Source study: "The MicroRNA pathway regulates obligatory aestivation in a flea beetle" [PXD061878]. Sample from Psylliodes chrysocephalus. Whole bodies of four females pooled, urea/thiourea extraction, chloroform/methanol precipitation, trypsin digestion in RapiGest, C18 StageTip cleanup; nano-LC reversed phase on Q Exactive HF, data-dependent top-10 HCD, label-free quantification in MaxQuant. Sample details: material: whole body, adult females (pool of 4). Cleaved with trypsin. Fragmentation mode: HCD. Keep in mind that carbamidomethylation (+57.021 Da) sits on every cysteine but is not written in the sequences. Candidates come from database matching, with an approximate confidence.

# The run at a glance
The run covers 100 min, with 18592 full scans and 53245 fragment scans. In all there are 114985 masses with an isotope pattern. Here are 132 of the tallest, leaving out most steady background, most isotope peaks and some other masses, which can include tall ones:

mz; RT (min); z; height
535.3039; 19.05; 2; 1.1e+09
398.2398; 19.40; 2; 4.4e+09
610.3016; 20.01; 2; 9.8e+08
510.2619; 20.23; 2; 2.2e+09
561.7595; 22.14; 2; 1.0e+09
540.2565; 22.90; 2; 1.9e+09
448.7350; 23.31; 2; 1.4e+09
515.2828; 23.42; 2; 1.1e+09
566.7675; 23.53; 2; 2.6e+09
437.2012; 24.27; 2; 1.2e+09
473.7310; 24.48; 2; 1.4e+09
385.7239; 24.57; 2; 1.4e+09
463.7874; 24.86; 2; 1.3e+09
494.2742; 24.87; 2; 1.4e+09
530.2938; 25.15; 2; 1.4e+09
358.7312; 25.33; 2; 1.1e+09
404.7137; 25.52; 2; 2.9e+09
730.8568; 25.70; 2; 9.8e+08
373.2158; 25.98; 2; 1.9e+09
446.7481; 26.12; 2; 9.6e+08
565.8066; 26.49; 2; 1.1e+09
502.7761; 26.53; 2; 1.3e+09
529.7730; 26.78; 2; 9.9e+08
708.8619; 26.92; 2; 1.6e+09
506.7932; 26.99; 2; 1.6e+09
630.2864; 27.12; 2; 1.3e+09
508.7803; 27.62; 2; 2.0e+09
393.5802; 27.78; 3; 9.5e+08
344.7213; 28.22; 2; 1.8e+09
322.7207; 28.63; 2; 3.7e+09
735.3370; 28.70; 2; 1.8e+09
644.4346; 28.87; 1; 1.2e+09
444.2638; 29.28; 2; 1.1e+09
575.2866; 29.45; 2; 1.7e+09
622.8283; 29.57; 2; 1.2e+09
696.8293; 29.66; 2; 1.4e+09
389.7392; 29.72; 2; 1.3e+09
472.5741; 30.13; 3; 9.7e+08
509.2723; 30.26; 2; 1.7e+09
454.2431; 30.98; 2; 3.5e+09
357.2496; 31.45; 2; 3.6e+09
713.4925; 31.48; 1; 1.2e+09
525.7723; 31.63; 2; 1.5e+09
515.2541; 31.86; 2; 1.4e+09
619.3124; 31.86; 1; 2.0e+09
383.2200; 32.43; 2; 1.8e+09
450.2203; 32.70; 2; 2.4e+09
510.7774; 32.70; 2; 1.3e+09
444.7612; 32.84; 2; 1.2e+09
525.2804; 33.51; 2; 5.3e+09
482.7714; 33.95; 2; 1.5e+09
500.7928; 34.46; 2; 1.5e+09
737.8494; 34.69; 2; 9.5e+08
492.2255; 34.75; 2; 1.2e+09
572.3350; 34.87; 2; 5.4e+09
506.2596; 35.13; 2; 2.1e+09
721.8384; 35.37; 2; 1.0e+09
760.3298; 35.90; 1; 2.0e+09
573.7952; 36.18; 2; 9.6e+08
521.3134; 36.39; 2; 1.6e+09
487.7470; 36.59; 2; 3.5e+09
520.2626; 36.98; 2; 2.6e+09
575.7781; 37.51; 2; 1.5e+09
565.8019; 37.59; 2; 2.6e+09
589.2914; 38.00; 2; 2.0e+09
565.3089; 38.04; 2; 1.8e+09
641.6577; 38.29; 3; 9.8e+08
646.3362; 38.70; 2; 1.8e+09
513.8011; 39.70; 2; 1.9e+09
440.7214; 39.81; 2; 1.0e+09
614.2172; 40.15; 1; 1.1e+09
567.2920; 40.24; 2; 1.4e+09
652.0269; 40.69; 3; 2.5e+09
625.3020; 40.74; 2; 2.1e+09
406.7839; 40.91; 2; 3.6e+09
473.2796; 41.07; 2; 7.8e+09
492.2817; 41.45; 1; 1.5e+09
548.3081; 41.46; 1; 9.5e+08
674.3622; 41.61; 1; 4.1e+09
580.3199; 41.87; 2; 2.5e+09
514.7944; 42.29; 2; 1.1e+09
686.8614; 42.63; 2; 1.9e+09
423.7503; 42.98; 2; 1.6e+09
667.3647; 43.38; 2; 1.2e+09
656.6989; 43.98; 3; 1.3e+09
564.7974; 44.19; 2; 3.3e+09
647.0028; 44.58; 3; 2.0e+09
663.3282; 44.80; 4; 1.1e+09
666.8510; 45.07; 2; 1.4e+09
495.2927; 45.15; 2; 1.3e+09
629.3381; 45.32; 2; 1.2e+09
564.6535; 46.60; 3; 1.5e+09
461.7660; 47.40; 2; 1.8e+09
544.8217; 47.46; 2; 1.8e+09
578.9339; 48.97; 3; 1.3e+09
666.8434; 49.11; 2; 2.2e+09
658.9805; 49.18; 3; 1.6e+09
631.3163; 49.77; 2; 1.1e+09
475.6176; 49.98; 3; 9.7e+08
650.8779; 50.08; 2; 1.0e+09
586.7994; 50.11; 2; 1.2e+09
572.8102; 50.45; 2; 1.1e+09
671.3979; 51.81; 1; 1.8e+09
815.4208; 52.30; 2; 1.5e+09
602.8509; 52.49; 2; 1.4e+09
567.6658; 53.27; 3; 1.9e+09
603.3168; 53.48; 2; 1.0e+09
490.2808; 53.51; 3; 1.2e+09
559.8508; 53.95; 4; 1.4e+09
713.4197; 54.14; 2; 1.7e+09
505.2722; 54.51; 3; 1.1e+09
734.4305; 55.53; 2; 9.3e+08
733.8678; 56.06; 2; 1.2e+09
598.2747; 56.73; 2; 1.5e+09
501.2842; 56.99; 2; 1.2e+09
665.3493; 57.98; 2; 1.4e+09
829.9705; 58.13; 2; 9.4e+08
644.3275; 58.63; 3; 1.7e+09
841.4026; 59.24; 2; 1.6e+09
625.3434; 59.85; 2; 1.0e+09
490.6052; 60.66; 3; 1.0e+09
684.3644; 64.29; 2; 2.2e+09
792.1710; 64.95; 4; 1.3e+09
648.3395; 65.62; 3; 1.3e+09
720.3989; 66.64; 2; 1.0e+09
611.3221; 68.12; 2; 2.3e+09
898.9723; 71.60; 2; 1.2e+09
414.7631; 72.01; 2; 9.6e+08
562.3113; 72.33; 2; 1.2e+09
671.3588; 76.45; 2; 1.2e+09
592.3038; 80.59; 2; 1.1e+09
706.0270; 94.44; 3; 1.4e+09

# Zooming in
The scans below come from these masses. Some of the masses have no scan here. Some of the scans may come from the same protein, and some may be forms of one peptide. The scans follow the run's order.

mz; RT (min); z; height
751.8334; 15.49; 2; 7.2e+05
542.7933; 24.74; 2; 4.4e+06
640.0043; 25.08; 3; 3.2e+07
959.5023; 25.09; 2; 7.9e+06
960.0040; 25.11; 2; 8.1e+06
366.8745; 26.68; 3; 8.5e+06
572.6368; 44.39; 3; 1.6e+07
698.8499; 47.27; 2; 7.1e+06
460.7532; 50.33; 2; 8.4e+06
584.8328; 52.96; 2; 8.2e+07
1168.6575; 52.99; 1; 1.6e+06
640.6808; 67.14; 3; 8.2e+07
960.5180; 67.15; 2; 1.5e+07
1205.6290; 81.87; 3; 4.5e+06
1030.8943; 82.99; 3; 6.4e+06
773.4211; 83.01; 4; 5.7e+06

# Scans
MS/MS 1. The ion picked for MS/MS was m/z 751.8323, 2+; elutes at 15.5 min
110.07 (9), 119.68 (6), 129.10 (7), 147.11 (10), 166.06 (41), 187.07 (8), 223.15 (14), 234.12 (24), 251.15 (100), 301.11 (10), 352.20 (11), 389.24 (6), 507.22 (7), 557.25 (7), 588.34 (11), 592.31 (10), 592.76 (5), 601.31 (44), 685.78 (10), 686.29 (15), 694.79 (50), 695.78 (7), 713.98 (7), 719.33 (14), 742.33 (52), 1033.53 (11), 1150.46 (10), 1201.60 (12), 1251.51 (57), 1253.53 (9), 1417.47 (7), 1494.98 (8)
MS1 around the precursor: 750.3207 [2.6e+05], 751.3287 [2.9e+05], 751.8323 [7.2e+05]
Candidates:
1) IHTDCNENELEK selected as M+1 (0.85)
Assigned peaks: 110.07 imm(H) | 129.10 y1-H2O+ | 147.11 y1+ | 223.15 a2+ | 251.15 b2+ | 352.20 b3+ | 389.24 y3+ | 685.78 y11-H2O++ | 686.29 y11-H2O++ isotope | 694.79 y11++ | 742.33 prec-H2O++ | 1150.46 y9+ | 1251.51 y10+

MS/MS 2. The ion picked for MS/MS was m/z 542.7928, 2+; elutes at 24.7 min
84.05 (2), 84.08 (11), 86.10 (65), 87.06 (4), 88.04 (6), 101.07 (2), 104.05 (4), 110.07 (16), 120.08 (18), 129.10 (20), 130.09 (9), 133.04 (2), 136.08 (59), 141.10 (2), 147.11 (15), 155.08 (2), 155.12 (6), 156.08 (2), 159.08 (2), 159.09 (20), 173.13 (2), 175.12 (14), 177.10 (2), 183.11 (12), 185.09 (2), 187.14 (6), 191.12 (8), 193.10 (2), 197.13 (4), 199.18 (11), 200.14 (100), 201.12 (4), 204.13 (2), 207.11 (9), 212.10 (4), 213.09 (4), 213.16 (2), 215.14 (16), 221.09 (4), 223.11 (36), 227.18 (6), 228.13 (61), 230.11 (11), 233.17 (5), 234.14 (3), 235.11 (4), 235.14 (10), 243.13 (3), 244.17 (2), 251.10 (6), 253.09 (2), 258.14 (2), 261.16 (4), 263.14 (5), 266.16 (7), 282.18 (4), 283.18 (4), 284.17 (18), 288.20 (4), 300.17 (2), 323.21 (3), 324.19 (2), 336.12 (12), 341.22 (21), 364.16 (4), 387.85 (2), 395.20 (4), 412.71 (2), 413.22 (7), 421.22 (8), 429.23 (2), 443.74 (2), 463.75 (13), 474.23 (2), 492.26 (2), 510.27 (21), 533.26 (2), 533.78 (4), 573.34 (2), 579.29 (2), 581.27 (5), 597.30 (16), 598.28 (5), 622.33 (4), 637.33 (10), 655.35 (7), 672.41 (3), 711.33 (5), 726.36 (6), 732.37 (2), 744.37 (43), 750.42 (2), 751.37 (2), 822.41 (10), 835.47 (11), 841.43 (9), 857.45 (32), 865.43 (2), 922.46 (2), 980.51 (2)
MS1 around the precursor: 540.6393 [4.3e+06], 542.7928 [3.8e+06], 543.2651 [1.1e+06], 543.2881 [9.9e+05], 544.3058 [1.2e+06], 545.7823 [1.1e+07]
Candidates:
1) NLIFSPEHK (0.99)
Assigned peaks: 84.05 imm(E-H2O) | 84.08 imm(K-NH3) | 86.10 imm(L/I) | 87.06 a1+ | 110.07 imm(H) | 120.08 imm(F) | 129.10 y1-H2O+ | 130.09 y1-NH3+ | 147.11 y1+ | 185.09 int SP | 199.18 int LI-CO | 200.14 a2+ | 207.11 int FS-CO | 227.18 int LI | 228.13 b2+ | 233.17 int IF-CO | 235.11 int FS | 261.16 int IF | 266.16 y2-H2O+ | 284.17 y2+ | 323.21 b3-H2O+ | 324.19 b3-NH3+ | 341.22 b3+ | 364.16 int PEH | 395.20 y3-H2O+ | 429.23 y7++ | 492.26 y4-H2O+ | 510.27 y4+ | 579.29 y5-H2O+ | 597.30 y5+ | 726.36 y6-H2O+ | 744.37 y6+ | 857.45 y7+

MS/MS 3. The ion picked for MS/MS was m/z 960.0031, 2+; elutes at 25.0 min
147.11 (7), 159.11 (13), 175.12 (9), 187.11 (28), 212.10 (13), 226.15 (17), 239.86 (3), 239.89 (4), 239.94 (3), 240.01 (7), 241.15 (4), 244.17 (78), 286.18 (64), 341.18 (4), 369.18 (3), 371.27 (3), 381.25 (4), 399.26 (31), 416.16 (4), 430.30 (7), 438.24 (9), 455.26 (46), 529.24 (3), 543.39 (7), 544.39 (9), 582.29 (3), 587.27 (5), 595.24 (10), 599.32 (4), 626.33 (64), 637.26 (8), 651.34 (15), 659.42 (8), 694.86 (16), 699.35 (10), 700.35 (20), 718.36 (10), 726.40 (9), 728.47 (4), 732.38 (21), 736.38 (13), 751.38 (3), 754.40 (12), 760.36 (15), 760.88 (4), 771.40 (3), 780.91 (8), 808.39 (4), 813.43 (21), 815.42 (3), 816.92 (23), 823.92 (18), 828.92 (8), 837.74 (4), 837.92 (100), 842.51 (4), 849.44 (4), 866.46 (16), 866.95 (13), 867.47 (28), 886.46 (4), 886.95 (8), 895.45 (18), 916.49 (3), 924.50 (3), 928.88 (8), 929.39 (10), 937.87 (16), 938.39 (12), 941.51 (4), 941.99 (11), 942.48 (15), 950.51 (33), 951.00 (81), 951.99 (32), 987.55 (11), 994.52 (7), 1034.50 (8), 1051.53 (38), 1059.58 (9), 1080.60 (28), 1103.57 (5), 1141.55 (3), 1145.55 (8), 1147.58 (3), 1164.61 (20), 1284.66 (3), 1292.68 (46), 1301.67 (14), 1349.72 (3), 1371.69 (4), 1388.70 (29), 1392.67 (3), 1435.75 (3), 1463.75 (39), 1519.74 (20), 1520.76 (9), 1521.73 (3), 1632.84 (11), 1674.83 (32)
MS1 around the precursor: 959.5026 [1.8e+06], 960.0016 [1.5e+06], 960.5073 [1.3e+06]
Candidates:
1) SVVLMSHLGRPDGNPNPK selected as M+1 (0.99)
Assigned peaks: 147.11 y1+ | 159.11 a2+ | 187.11 b2+ | 212.10 int NP | 226.15 y2-H2O+ | 244.17 y2+ | 286.18 b3+ | 341.18 y3-NH3+ | 371.27 a4+ | 381.25 b4-H2O+ | 399.26 b4+ | 438.24 y4-NH3+ | 455.26 y4+ | 599.32 b6-H2O+ | 626.33 y6+ | 651.34 y12++ | 694.86 y13++ | 726.40 a7+ | 732.38 b14++ | 736.38 b7-H2O+ | 751.38 y14-H2O++ | 754.40 b7+ | 760.36 y14++ | 780.91 b15++ | 816.92 y15++ | 828.92 b16-H2O++ | 837.92 b16++ | 866.46 y16++ | 867.47 b8+ | 886.46 b17++ | 924.50 b9+ | 950.51 prec-H2O++ | 951.00 prec-NH3++ | 994.52 y9+ | 1034.50 y10-NH3+ | 1051.53 y10+ | 1080.60 b10+ | 1147.58 y11-NH3+ | 1164.61 y11+ | 1284.66 y12-NH3+ | 1292.68 b12+ | 1301.67 y12+ | 1371.69 y13-NH3+ | 1388.70 y13+ | 1435.75 a14+ | 1463.75 b14+ | 1519.74 y14+ | 1632.84 y15+ | 1674.83 b16+

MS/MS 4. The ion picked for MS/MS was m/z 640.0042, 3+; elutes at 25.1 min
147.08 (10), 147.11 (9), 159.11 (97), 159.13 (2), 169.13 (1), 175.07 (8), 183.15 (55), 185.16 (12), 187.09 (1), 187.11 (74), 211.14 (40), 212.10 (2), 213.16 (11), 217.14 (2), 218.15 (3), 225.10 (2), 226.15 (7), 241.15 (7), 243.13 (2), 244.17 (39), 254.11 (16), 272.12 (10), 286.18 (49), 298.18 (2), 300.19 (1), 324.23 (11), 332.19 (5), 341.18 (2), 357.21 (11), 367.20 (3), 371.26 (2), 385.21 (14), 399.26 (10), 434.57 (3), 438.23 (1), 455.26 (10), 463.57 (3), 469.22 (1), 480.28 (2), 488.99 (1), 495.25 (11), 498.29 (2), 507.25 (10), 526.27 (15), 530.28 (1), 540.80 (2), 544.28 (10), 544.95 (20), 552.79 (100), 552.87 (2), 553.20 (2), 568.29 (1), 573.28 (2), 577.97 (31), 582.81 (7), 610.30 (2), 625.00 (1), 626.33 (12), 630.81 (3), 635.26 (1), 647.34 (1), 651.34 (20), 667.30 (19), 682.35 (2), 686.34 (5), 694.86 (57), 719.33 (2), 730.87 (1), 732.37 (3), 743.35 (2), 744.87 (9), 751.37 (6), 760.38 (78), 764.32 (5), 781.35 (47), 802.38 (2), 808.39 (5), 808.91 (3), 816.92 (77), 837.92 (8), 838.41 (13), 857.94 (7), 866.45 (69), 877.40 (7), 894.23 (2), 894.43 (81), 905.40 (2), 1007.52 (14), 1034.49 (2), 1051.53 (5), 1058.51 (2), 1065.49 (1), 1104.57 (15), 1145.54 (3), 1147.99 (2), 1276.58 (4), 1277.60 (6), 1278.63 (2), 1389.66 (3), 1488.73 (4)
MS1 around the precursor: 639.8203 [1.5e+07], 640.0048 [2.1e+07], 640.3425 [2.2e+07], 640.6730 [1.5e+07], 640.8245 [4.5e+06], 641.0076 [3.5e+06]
Candidates:
1) SVVLMSHLGRPDGNPNPK (0.99)
Assigned peaks: 147.11 y1+ | 159.11 a2+ | 185.16 int VL-CO | 187.11 b2+ | 212.10 int NP | 213.16 int VL | 225.10 int SH | 226.15 y2-H2O+ | 244.17 y2+ | 286.18 b3+ | 341.18 y3-NH3+ | 371.26 a4+ | 399.26 b4+ | 455.26 y4+ | 469.22 int LMSH | 526.27 y10++ | 540.80 b10++ | 544.95 y15+++ | 577.97 y16+++ | 582.81 y11++ | 626.33 y6+ | 651.34 y12++ | 686.34 y13-NH3++ | 694.86 y13++ | 732.37 b14++ | 751.37 y14-H2O++ | 760.38 y14++ | 816.92 y15++ | 837.92 b16++ | 838.41 y8+ | 857.94 y16-NH3++ | 866.45 y16++ | 1034.49 y10-NH3+ | 1051.53 y10+
Apparently also in the isolation window: SSPILNGDYNAK (2+), giving 175.07 b2+ | 218.15 y2+ | 272.12 b3+ | 332.19 y3+ | 385.21 b4+ | 495.25 y4+ | 498.29 b5+ | 667.30 y6+ | 781.35 y7+ | 894.43 y8+ | 1007.52 y9+ | 1104.57 y10+

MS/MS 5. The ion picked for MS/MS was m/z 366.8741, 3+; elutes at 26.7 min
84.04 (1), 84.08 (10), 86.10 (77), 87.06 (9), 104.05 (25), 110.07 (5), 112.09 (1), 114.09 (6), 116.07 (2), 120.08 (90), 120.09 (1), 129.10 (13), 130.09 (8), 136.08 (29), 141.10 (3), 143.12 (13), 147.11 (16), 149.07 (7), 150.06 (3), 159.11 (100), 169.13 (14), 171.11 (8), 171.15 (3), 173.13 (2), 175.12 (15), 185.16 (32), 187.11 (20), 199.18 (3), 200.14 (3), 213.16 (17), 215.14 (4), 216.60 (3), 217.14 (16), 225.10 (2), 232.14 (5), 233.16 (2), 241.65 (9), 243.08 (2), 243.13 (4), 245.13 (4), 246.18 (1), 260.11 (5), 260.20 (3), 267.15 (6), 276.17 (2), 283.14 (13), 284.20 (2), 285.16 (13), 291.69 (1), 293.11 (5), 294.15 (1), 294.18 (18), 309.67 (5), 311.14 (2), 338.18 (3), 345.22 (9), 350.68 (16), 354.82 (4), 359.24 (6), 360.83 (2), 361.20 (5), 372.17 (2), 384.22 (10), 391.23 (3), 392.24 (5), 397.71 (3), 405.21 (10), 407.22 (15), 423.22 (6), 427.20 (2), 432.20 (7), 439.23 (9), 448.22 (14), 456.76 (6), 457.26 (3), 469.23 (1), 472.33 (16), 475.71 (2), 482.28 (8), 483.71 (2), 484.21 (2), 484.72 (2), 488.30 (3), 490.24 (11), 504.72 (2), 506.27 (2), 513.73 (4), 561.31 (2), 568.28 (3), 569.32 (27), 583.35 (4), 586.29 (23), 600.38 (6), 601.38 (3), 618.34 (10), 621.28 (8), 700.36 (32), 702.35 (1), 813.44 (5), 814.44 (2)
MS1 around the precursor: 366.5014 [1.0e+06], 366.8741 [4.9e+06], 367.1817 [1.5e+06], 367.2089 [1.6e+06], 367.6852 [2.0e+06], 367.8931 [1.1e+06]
Relative to scan 4, the neutral mass is about 819.39 Da lighter. Shared peaks include scan 4's b2+. Shifted by that mass, divided by the ion's charge: that scan's y10+ to 232.14 (y2+ here), y12++ to 241.65 (y4++ here), y13++ to 285.16 (y5++ here), y14++ to 350.68 (y6++ here), y15++ to 407.22 (y7++ here).
Candidates:
1) SVVLMSHLGR (0.99)
Assigned peaks: 86.10 imm(L/I) | 104.05 imm(M) | 110.07 imm(H) | 112.09 imm(R-NH3) | 159.11 a2+ | 175.12 y1+ | 187.11 b2+ | 232.14 y2+ | 241.65 y4++ | 285.16 y5++ | 345.22 y3+ | 350.68 y6++ | 361.20 prec-NH3+++ | 407.22 y7++ | 456.76 y8++ | 469.23 int LMSH | 482.28 y4+ | 569.32 y5+ | 700.36 y6+ | 813.44 y7+

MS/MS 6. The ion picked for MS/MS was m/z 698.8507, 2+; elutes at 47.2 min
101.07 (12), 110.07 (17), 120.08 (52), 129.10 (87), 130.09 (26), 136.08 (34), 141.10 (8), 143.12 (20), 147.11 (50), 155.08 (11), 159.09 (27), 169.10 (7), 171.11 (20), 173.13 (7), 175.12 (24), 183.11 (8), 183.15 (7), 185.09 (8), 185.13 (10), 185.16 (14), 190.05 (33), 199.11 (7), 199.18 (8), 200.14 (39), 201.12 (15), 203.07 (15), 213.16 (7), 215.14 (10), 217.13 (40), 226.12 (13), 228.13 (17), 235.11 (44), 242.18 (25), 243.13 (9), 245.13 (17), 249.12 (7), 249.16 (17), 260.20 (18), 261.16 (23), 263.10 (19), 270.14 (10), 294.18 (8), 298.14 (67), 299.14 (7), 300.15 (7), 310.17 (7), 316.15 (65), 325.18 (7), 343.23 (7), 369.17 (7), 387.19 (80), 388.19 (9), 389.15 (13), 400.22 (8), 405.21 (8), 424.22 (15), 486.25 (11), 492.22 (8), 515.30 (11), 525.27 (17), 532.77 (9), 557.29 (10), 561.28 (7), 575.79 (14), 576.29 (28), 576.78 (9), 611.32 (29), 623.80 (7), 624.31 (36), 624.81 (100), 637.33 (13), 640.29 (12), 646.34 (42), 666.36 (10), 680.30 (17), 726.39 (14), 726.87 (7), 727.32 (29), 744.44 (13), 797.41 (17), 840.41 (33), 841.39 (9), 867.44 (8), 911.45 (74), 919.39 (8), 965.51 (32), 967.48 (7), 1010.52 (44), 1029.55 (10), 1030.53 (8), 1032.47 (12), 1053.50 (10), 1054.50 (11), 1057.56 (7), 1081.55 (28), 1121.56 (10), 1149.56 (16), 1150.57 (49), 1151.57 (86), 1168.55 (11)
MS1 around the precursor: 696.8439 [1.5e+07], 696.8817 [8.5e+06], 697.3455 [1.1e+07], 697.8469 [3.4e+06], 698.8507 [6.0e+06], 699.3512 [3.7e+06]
Candidates:
1) DSLAVALSDTYNK (0.99)
Assigned peaks: 129.10 y1-H2O+ | 130.09 y1-NH3+ | 136.08 imm(Y) | 147.11 y1+ | 203.07 b2+ | 261.16 y2+ | 298.14 b3-H2O+ | 316.15 b3+ | 369.17 b4-H2O+ | 387.19 b4+ | 424.22 y3+ | 525.27 y4+ | 640.29 y5+ | 727.32 y6+ | 840.41 y7+ | 911.45 y8+ | 1010.52 y9+ | 1081.55 y10+

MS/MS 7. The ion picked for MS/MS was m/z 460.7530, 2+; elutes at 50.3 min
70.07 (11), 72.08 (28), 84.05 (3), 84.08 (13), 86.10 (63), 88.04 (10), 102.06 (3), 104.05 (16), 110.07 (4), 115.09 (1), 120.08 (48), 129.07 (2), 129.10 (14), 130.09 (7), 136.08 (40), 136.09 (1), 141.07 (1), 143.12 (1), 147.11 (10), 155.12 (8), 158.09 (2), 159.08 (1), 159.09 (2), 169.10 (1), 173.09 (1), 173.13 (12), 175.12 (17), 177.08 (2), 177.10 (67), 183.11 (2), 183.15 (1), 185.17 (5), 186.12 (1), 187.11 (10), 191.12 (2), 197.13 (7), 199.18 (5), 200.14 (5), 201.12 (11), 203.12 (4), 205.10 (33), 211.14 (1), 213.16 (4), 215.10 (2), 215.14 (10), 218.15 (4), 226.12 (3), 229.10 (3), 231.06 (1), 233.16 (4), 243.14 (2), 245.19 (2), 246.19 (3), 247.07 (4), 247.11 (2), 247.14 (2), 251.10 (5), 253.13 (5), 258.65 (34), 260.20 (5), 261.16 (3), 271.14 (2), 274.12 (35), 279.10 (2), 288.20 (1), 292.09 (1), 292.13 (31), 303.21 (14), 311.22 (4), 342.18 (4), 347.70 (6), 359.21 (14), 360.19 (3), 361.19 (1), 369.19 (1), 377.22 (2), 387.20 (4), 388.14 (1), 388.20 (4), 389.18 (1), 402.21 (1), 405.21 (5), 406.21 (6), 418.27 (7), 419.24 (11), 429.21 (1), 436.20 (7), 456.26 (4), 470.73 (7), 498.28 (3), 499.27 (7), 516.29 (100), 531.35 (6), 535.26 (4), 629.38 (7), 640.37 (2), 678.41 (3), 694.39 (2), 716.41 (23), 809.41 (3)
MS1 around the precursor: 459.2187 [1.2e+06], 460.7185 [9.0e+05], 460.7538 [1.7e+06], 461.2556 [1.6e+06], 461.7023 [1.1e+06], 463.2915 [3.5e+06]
Candidates:
1) GFSLPPFR (0.98)
Assigned peaks: 70.07 imm(P) | 86.10 imm(L/I) | 120.08 imm(F) | 158.09 y1-NH3+ | 173.13 int SL-CO | 175.12 y1+ | 177.10 a2+ | 183.11 int SL-H2O | 183.15 int LP-CO | 201.12 int SL | 205.10 b2+ | 211.14 int LP | 258.65 y4++ | 274.12 b3-H2O+ | 292.13 b3+ | 342.18 int PPF | 377.22 a4+ | 387.20 b4-H2O+ | 402.21 y3-NH3+ | 405.21 b4+ | 419.24 y3+ | 498.28 y4-H2O+ | 499.27 y4-NH3+ | 516.29 y4+ | 629.38 y5+ | 716.41 y6+

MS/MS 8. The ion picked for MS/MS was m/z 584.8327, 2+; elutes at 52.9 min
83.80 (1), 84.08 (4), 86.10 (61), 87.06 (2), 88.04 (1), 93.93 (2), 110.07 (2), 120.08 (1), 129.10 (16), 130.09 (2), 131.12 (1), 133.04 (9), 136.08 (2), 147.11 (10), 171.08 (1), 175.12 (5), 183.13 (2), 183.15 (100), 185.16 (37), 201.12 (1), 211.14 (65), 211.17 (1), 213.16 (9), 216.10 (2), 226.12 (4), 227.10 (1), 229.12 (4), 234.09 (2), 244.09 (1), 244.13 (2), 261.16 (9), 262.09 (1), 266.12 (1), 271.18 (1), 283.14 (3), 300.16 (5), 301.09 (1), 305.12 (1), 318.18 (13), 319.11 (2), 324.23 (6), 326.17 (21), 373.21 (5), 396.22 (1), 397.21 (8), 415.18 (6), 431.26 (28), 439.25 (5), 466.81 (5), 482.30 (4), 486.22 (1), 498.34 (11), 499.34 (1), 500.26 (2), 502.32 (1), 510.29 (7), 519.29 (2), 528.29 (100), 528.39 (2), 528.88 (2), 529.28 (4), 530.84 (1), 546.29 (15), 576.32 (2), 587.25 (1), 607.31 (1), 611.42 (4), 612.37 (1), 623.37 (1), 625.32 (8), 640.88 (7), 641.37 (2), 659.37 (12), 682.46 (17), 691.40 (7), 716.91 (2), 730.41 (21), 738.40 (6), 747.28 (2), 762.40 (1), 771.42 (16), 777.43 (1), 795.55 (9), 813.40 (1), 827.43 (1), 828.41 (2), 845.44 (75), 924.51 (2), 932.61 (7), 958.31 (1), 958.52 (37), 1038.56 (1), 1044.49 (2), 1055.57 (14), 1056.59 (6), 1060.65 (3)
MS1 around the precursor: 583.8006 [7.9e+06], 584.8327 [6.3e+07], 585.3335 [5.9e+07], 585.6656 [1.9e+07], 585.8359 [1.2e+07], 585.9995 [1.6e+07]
Candidates:
1) LPIDALDLGNK (0.99)
Assigned peaks: 84.08 imm(K-NH3) | 86.10 imm(L/I) | 87.06 imm(N) | 88.04 imm(D) | 129.10 y1-H2O+ | 130.09 y1-NH3+ | 147.11 y1+ | 183.15 a2+ | 201.12 int ID-CO | 211.14 b2+ | 229.12 int ID | 244.13 y2-NH3+ | 261.16 y2+ | 300.16 int IDA | 318.18 y3+ | 324.23 b3+ | 326.17 int PID | 397.21 int PIDA | 415.18 int DALD | 431.26 y4+ | 439.25 b4+ | 482.30 a5+ | 510.29 b5+ | 519.29 y10-H2O++ | 528.29 y10++ | 546.29 y5+ | 576.32 prec-NH3++ | 623.37 b6+ | 625.32 int PIDALD | 641.37 y6-H2O+ | 659.37 y6+ | 730.41 y7+ | 738.40 b7+ | 827.43 y8-H2O+ | 828.41 y8-NH3+ | 845.44 y8+ | 958.52 y9+ | 1038.56 y10-NH3+ | 1055.57 y10+
Apparently also in the isolation window: VICTGYGAHIALPILR (3+), giving 175.12 y1+ | 213.16 b2+ | 498.34 y4+ | 611.42 y5+ | 682.46 y6+ | 932.61 y8+

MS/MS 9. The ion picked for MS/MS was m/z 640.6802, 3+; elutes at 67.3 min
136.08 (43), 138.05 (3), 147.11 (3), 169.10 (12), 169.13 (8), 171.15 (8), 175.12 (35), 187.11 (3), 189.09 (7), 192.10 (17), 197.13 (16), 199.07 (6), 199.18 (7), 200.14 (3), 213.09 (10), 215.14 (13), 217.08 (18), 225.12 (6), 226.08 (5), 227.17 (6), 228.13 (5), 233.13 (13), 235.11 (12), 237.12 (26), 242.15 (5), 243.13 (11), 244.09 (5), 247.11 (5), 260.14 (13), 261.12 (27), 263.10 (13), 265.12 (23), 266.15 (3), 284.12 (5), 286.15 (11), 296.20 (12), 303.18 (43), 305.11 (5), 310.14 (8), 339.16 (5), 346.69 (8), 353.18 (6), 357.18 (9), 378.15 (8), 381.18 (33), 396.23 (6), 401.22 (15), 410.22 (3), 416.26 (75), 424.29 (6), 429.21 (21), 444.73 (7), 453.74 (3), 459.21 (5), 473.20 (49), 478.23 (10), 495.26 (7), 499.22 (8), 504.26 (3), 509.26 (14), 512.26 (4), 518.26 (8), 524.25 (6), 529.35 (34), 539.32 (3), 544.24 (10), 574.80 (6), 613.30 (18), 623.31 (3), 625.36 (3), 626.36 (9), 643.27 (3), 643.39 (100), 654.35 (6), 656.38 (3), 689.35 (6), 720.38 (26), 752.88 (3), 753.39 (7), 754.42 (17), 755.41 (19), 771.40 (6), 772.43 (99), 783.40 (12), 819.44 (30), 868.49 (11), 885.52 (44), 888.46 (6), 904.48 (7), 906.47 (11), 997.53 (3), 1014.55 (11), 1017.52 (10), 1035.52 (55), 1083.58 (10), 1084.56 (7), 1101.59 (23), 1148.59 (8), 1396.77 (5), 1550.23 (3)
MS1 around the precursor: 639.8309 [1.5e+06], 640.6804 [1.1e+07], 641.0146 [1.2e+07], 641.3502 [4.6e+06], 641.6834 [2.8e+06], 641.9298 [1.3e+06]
Candidates:
1) YTMKPVVSELENLLQR (0.99)
Assigned peaks: 136.08 imm(Y) | 169.10 int VS-H2O | 169.13 int PV-CO | 175.12 y1+ | 187.11 int VS | 189.09 int SE-CO | 197.13 int PV | 199.07 int SE-H2O | 199.18 int LL-CO | 200.14 int NL-CO | 215.14 int EL-CO | 217.08 int SE | 225.12 int EL-H2O | 226.08 int EN-H2O | 227.17 int LL | 228.13 int NL | 237.12 a2+ | 242.15 int LQ | 243.13 int EL | 244.09 int EN | 247.11 b2-H2O+ | 260.14 int MK | 265.12 b2+ | 286.15 y2-NH3+ | 296.20 int PVV | 303.18 y2+ | 339.16 int LEN-H2O | 357.18 int LEN | 378.15 b3-H2O+ | 401.22 b7-H2O++ | 410.22 b7++ | 416.26 y3+ | 424.29 int KPVV | 444.73 b8-H2O++ | 453.74 b8++ | 509.26 b9-H2O++ | 518.26 b9++ | 524.25 b4+ | 529.35 y4+ | 574.80 b10++ | 625.36 int PVVSEL | 626.36 y5-NH3+ | 643.39 y5+ | 720.38 b6+ | 752.88 b13++ | 754.42 y6-H2O+ | 755.41 y6-NH3+ | 772.43 y6+ | 819.44 b7+ | 868.49 y7-NH3+ | 885.52 y7+ | 888.46 b8-H2O+ | 906.47 b8+ | 997.53 y8-NH3+ | 1014.55 y8+ | 1035.52 b9+ | 1083.58 y9-H2O+ | 1084.56 y9-NH3+ | 1101.59 y9+ | 1148.59 b10+ | 1396.77 y12+

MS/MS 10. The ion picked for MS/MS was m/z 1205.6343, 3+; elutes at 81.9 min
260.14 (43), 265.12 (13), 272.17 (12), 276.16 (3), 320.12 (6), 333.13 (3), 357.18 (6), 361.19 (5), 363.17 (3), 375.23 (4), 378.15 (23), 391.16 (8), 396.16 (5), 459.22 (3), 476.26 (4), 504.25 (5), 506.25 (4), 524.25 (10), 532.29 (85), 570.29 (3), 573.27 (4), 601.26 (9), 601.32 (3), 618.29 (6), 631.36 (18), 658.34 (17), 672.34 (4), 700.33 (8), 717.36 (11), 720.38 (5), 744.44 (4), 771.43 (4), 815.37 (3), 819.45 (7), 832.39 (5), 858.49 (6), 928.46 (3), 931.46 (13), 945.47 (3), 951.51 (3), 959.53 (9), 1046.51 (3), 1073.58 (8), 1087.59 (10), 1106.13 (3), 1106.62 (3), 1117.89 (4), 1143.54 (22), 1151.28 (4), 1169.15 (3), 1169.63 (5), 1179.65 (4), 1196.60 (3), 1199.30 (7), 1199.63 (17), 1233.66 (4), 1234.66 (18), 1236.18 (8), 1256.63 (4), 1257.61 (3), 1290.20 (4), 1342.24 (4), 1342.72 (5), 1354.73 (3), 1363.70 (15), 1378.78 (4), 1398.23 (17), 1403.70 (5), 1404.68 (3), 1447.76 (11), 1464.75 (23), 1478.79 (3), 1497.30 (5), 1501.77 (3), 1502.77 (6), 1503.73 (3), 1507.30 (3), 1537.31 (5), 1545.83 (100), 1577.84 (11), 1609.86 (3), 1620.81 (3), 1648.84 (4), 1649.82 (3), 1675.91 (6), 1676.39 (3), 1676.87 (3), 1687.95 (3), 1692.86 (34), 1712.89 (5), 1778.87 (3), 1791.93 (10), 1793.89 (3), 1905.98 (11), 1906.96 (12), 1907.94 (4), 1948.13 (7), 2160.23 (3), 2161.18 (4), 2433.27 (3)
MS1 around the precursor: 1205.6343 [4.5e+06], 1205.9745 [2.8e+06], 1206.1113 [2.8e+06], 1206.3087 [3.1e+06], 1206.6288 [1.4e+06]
Candidates:
1) YTMKPVVSELENLLQRPIVFLPDCIGPEVEK selected as M+1 (0.99)
Assigned peaks: 260.14 int MK | 265.12 b2+ | 276.16 y2+ | 357.18 int LEN | 361.19 int TMK | 375.23 y3+ | 378.15 b3-H2O+ | 396.16 b3+ | 506.25 b4-H2O+ | 524.25 b4+ | 601.32 y5+ | 658.34 y6+ | 720.38 b6+ | 771.43 y7+ | 819.45 b7+ | 931.46 y8+ | 951.51 b16++ | 1106.13 b19++ | 1143.54 y10+ | 1169.15 y20++ | 1179.65 b20++ | 1199.30 prec-H2O+++ | 1199.63 prec-NH3+++ | 1233.66 y21++ | 1236.18 b21++ | 1256.63 y11+ | 1290.20 y22++ | 1342.24 b23++ | 1354.73 y23++ | 1398.23 y24++ | 1403.70 y12+ | 1447.76 y25++ | 1478.79 b25++ | 1497.30 y26++ | 1502.77 y13+ | 1507.30 b26++ | 1537.31 y27-NH3++ | 1545.83 y27++ | 1609.86 y28++ | 1712.89 y15+

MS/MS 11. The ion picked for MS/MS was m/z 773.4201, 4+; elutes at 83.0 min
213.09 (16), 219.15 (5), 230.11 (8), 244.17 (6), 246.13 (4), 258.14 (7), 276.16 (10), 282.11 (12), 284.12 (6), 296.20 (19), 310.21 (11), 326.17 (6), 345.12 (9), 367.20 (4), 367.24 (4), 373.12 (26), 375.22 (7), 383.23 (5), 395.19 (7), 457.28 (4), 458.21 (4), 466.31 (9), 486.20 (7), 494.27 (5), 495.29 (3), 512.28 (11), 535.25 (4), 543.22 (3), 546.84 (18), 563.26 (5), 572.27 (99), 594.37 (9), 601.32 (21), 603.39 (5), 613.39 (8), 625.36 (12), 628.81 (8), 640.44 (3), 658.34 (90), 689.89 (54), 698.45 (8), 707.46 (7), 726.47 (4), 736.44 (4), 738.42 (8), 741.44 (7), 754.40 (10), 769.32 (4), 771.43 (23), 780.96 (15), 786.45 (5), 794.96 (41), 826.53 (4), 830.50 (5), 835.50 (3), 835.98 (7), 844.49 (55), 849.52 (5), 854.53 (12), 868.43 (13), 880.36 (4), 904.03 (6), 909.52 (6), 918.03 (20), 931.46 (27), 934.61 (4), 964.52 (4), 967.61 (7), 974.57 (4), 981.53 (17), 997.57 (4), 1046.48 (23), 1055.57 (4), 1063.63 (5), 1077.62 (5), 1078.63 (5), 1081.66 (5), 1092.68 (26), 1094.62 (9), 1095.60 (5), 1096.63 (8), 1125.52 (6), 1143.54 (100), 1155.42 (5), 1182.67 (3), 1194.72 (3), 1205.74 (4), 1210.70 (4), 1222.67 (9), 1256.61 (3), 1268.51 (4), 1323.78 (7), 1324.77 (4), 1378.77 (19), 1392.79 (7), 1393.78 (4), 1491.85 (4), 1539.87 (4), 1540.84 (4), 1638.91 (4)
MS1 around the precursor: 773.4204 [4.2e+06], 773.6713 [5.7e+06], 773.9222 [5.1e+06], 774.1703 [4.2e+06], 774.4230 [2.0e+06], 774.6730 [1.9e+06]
Candidates:
1) PVVSELENLLQRPIVFLPDCIGPEVEK (0.99)
Assigned peaks: 213.09 int PD | 258.14 y2-H2O+ | 276.16 y2+ | 284.12 int GPE | 296.20 b3+ | 310.21 int PIV | 326.17 int LPD | 367.24 int RPI | 373.12 int PDC | 375.22 y3+ | 457.28 int PIVF | 466.31 int RPIV | 486.20 int LPDC | 494.27 b5-H2O+ | 512.28 b5+ | 543.22 int PDCIG | 572.27 y10++ | 601.32 y5+ | 625.36 b6+ | 628.81 y11++ | 658.34 y6+ | 689.89 b12++ | 738.42 b13++ | 754.40 b7+ | 771.43 y7+ | 786.45 b14-NH3++ | 794.96 b14++ | 835.50 b15-H2O++ | 835.98 b15-NH3++ | 844.49 b15++ | 868.43 b8+ | 909.52 b16-NH3++ | 918.03 b16++ | 931.46 y8+ | 974.57 b17++ | 981.53 b9+ | 1046.48 y9+ | 1055.57 y18++ | 1094.62 b10+ | 1125.52 y10-H2O+ | 1143.54 y10+ | 1222.67 b11+ | 1256.61 y11+ | 1378.77 b12+

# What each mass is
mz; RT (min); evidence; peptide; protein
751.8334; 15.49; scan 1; IHTDCNENELEK selected as M+1; NAD(+) kinase (A0A9P0DDV8)
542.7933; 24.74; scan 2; NLIFSPEHK; NAD(+) kinase (A0A9P0DDV8)
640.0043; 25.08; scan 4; SVVLMSHLGRPDGNPNPK; Phosphoglycerate kinase (A0A9P0D9P9)
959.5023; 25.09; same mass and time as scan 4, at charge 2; SVVLMSHLGRPDGNPNPK; Phosphoglycerate kinase (A0A9P0D9P9)
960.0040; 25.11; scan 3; SVVLMSHLGRPDGNPNPK selected as M+1; Phosphoglycerate kinase (A0A9P0D9P9)
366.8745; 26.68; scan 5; SVVLMSHLGR; Phosphoglycerate kinase (A0A9P0D9P9)
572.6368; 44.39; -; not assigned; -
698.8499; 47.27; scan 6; DSLAVALSDTYNK; NAD(+) kinase (A0A9P0DDV8)
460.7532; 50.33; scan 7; GFSLPPFR; NAD(+) kinase (A0A9P0DDV8)
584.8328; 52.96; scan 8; LPIDALDLGNK; Phosphoglycerate kinase (A0A9P0D9P9)
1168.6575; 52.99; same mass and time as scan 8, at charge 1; LPIDALDLGNK; Phosphoglycerate kinase (A0A9P0D9P9)
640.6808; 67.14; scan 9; YTMKPVVSELENLLQR; Phosphoglycerate kinase (A0A9P0D9P9)
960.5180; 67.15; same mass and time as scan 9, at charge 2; YTMKPVVSELENLLQR; Phosphoglycerate kinase (A0A9P0D9P9)
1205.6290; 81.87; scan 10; YTMKPVVSELENLLQRPIVFLPDCIGPEVEK selected as M+1; Phosphoglycerate kinase (A0A9P0D9P9)
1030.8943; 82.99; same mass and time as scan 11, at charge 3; PVVSELENLLQRPIVFLPDCIGPEVEK; Phosphoglycerate kinase (A0A9P0D9P9)
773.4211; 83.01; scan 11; PVVSELENLLQRPIVFLPDCIGPEVEK; Phosphoglycerate kinase (A0A9P0D9P9)

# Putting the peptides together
- Scans 1, 2, 6 and 7: 4 peptides of NAD(+) kinase (PSYICH_LOCUS14739, A0A9P0DDV8). These scans cover residues 53-64, 209-216 and 301-322 of its 396 residues.
- Scans 3, 4, 5, 8, 9, 10 and 11: 6 peptides of Phosphoglycerate kinase (PSYICH_LOCUS11783, A0A9P0D9P9). These scans cover residues 35-45 and 85-133 of its 444 residues.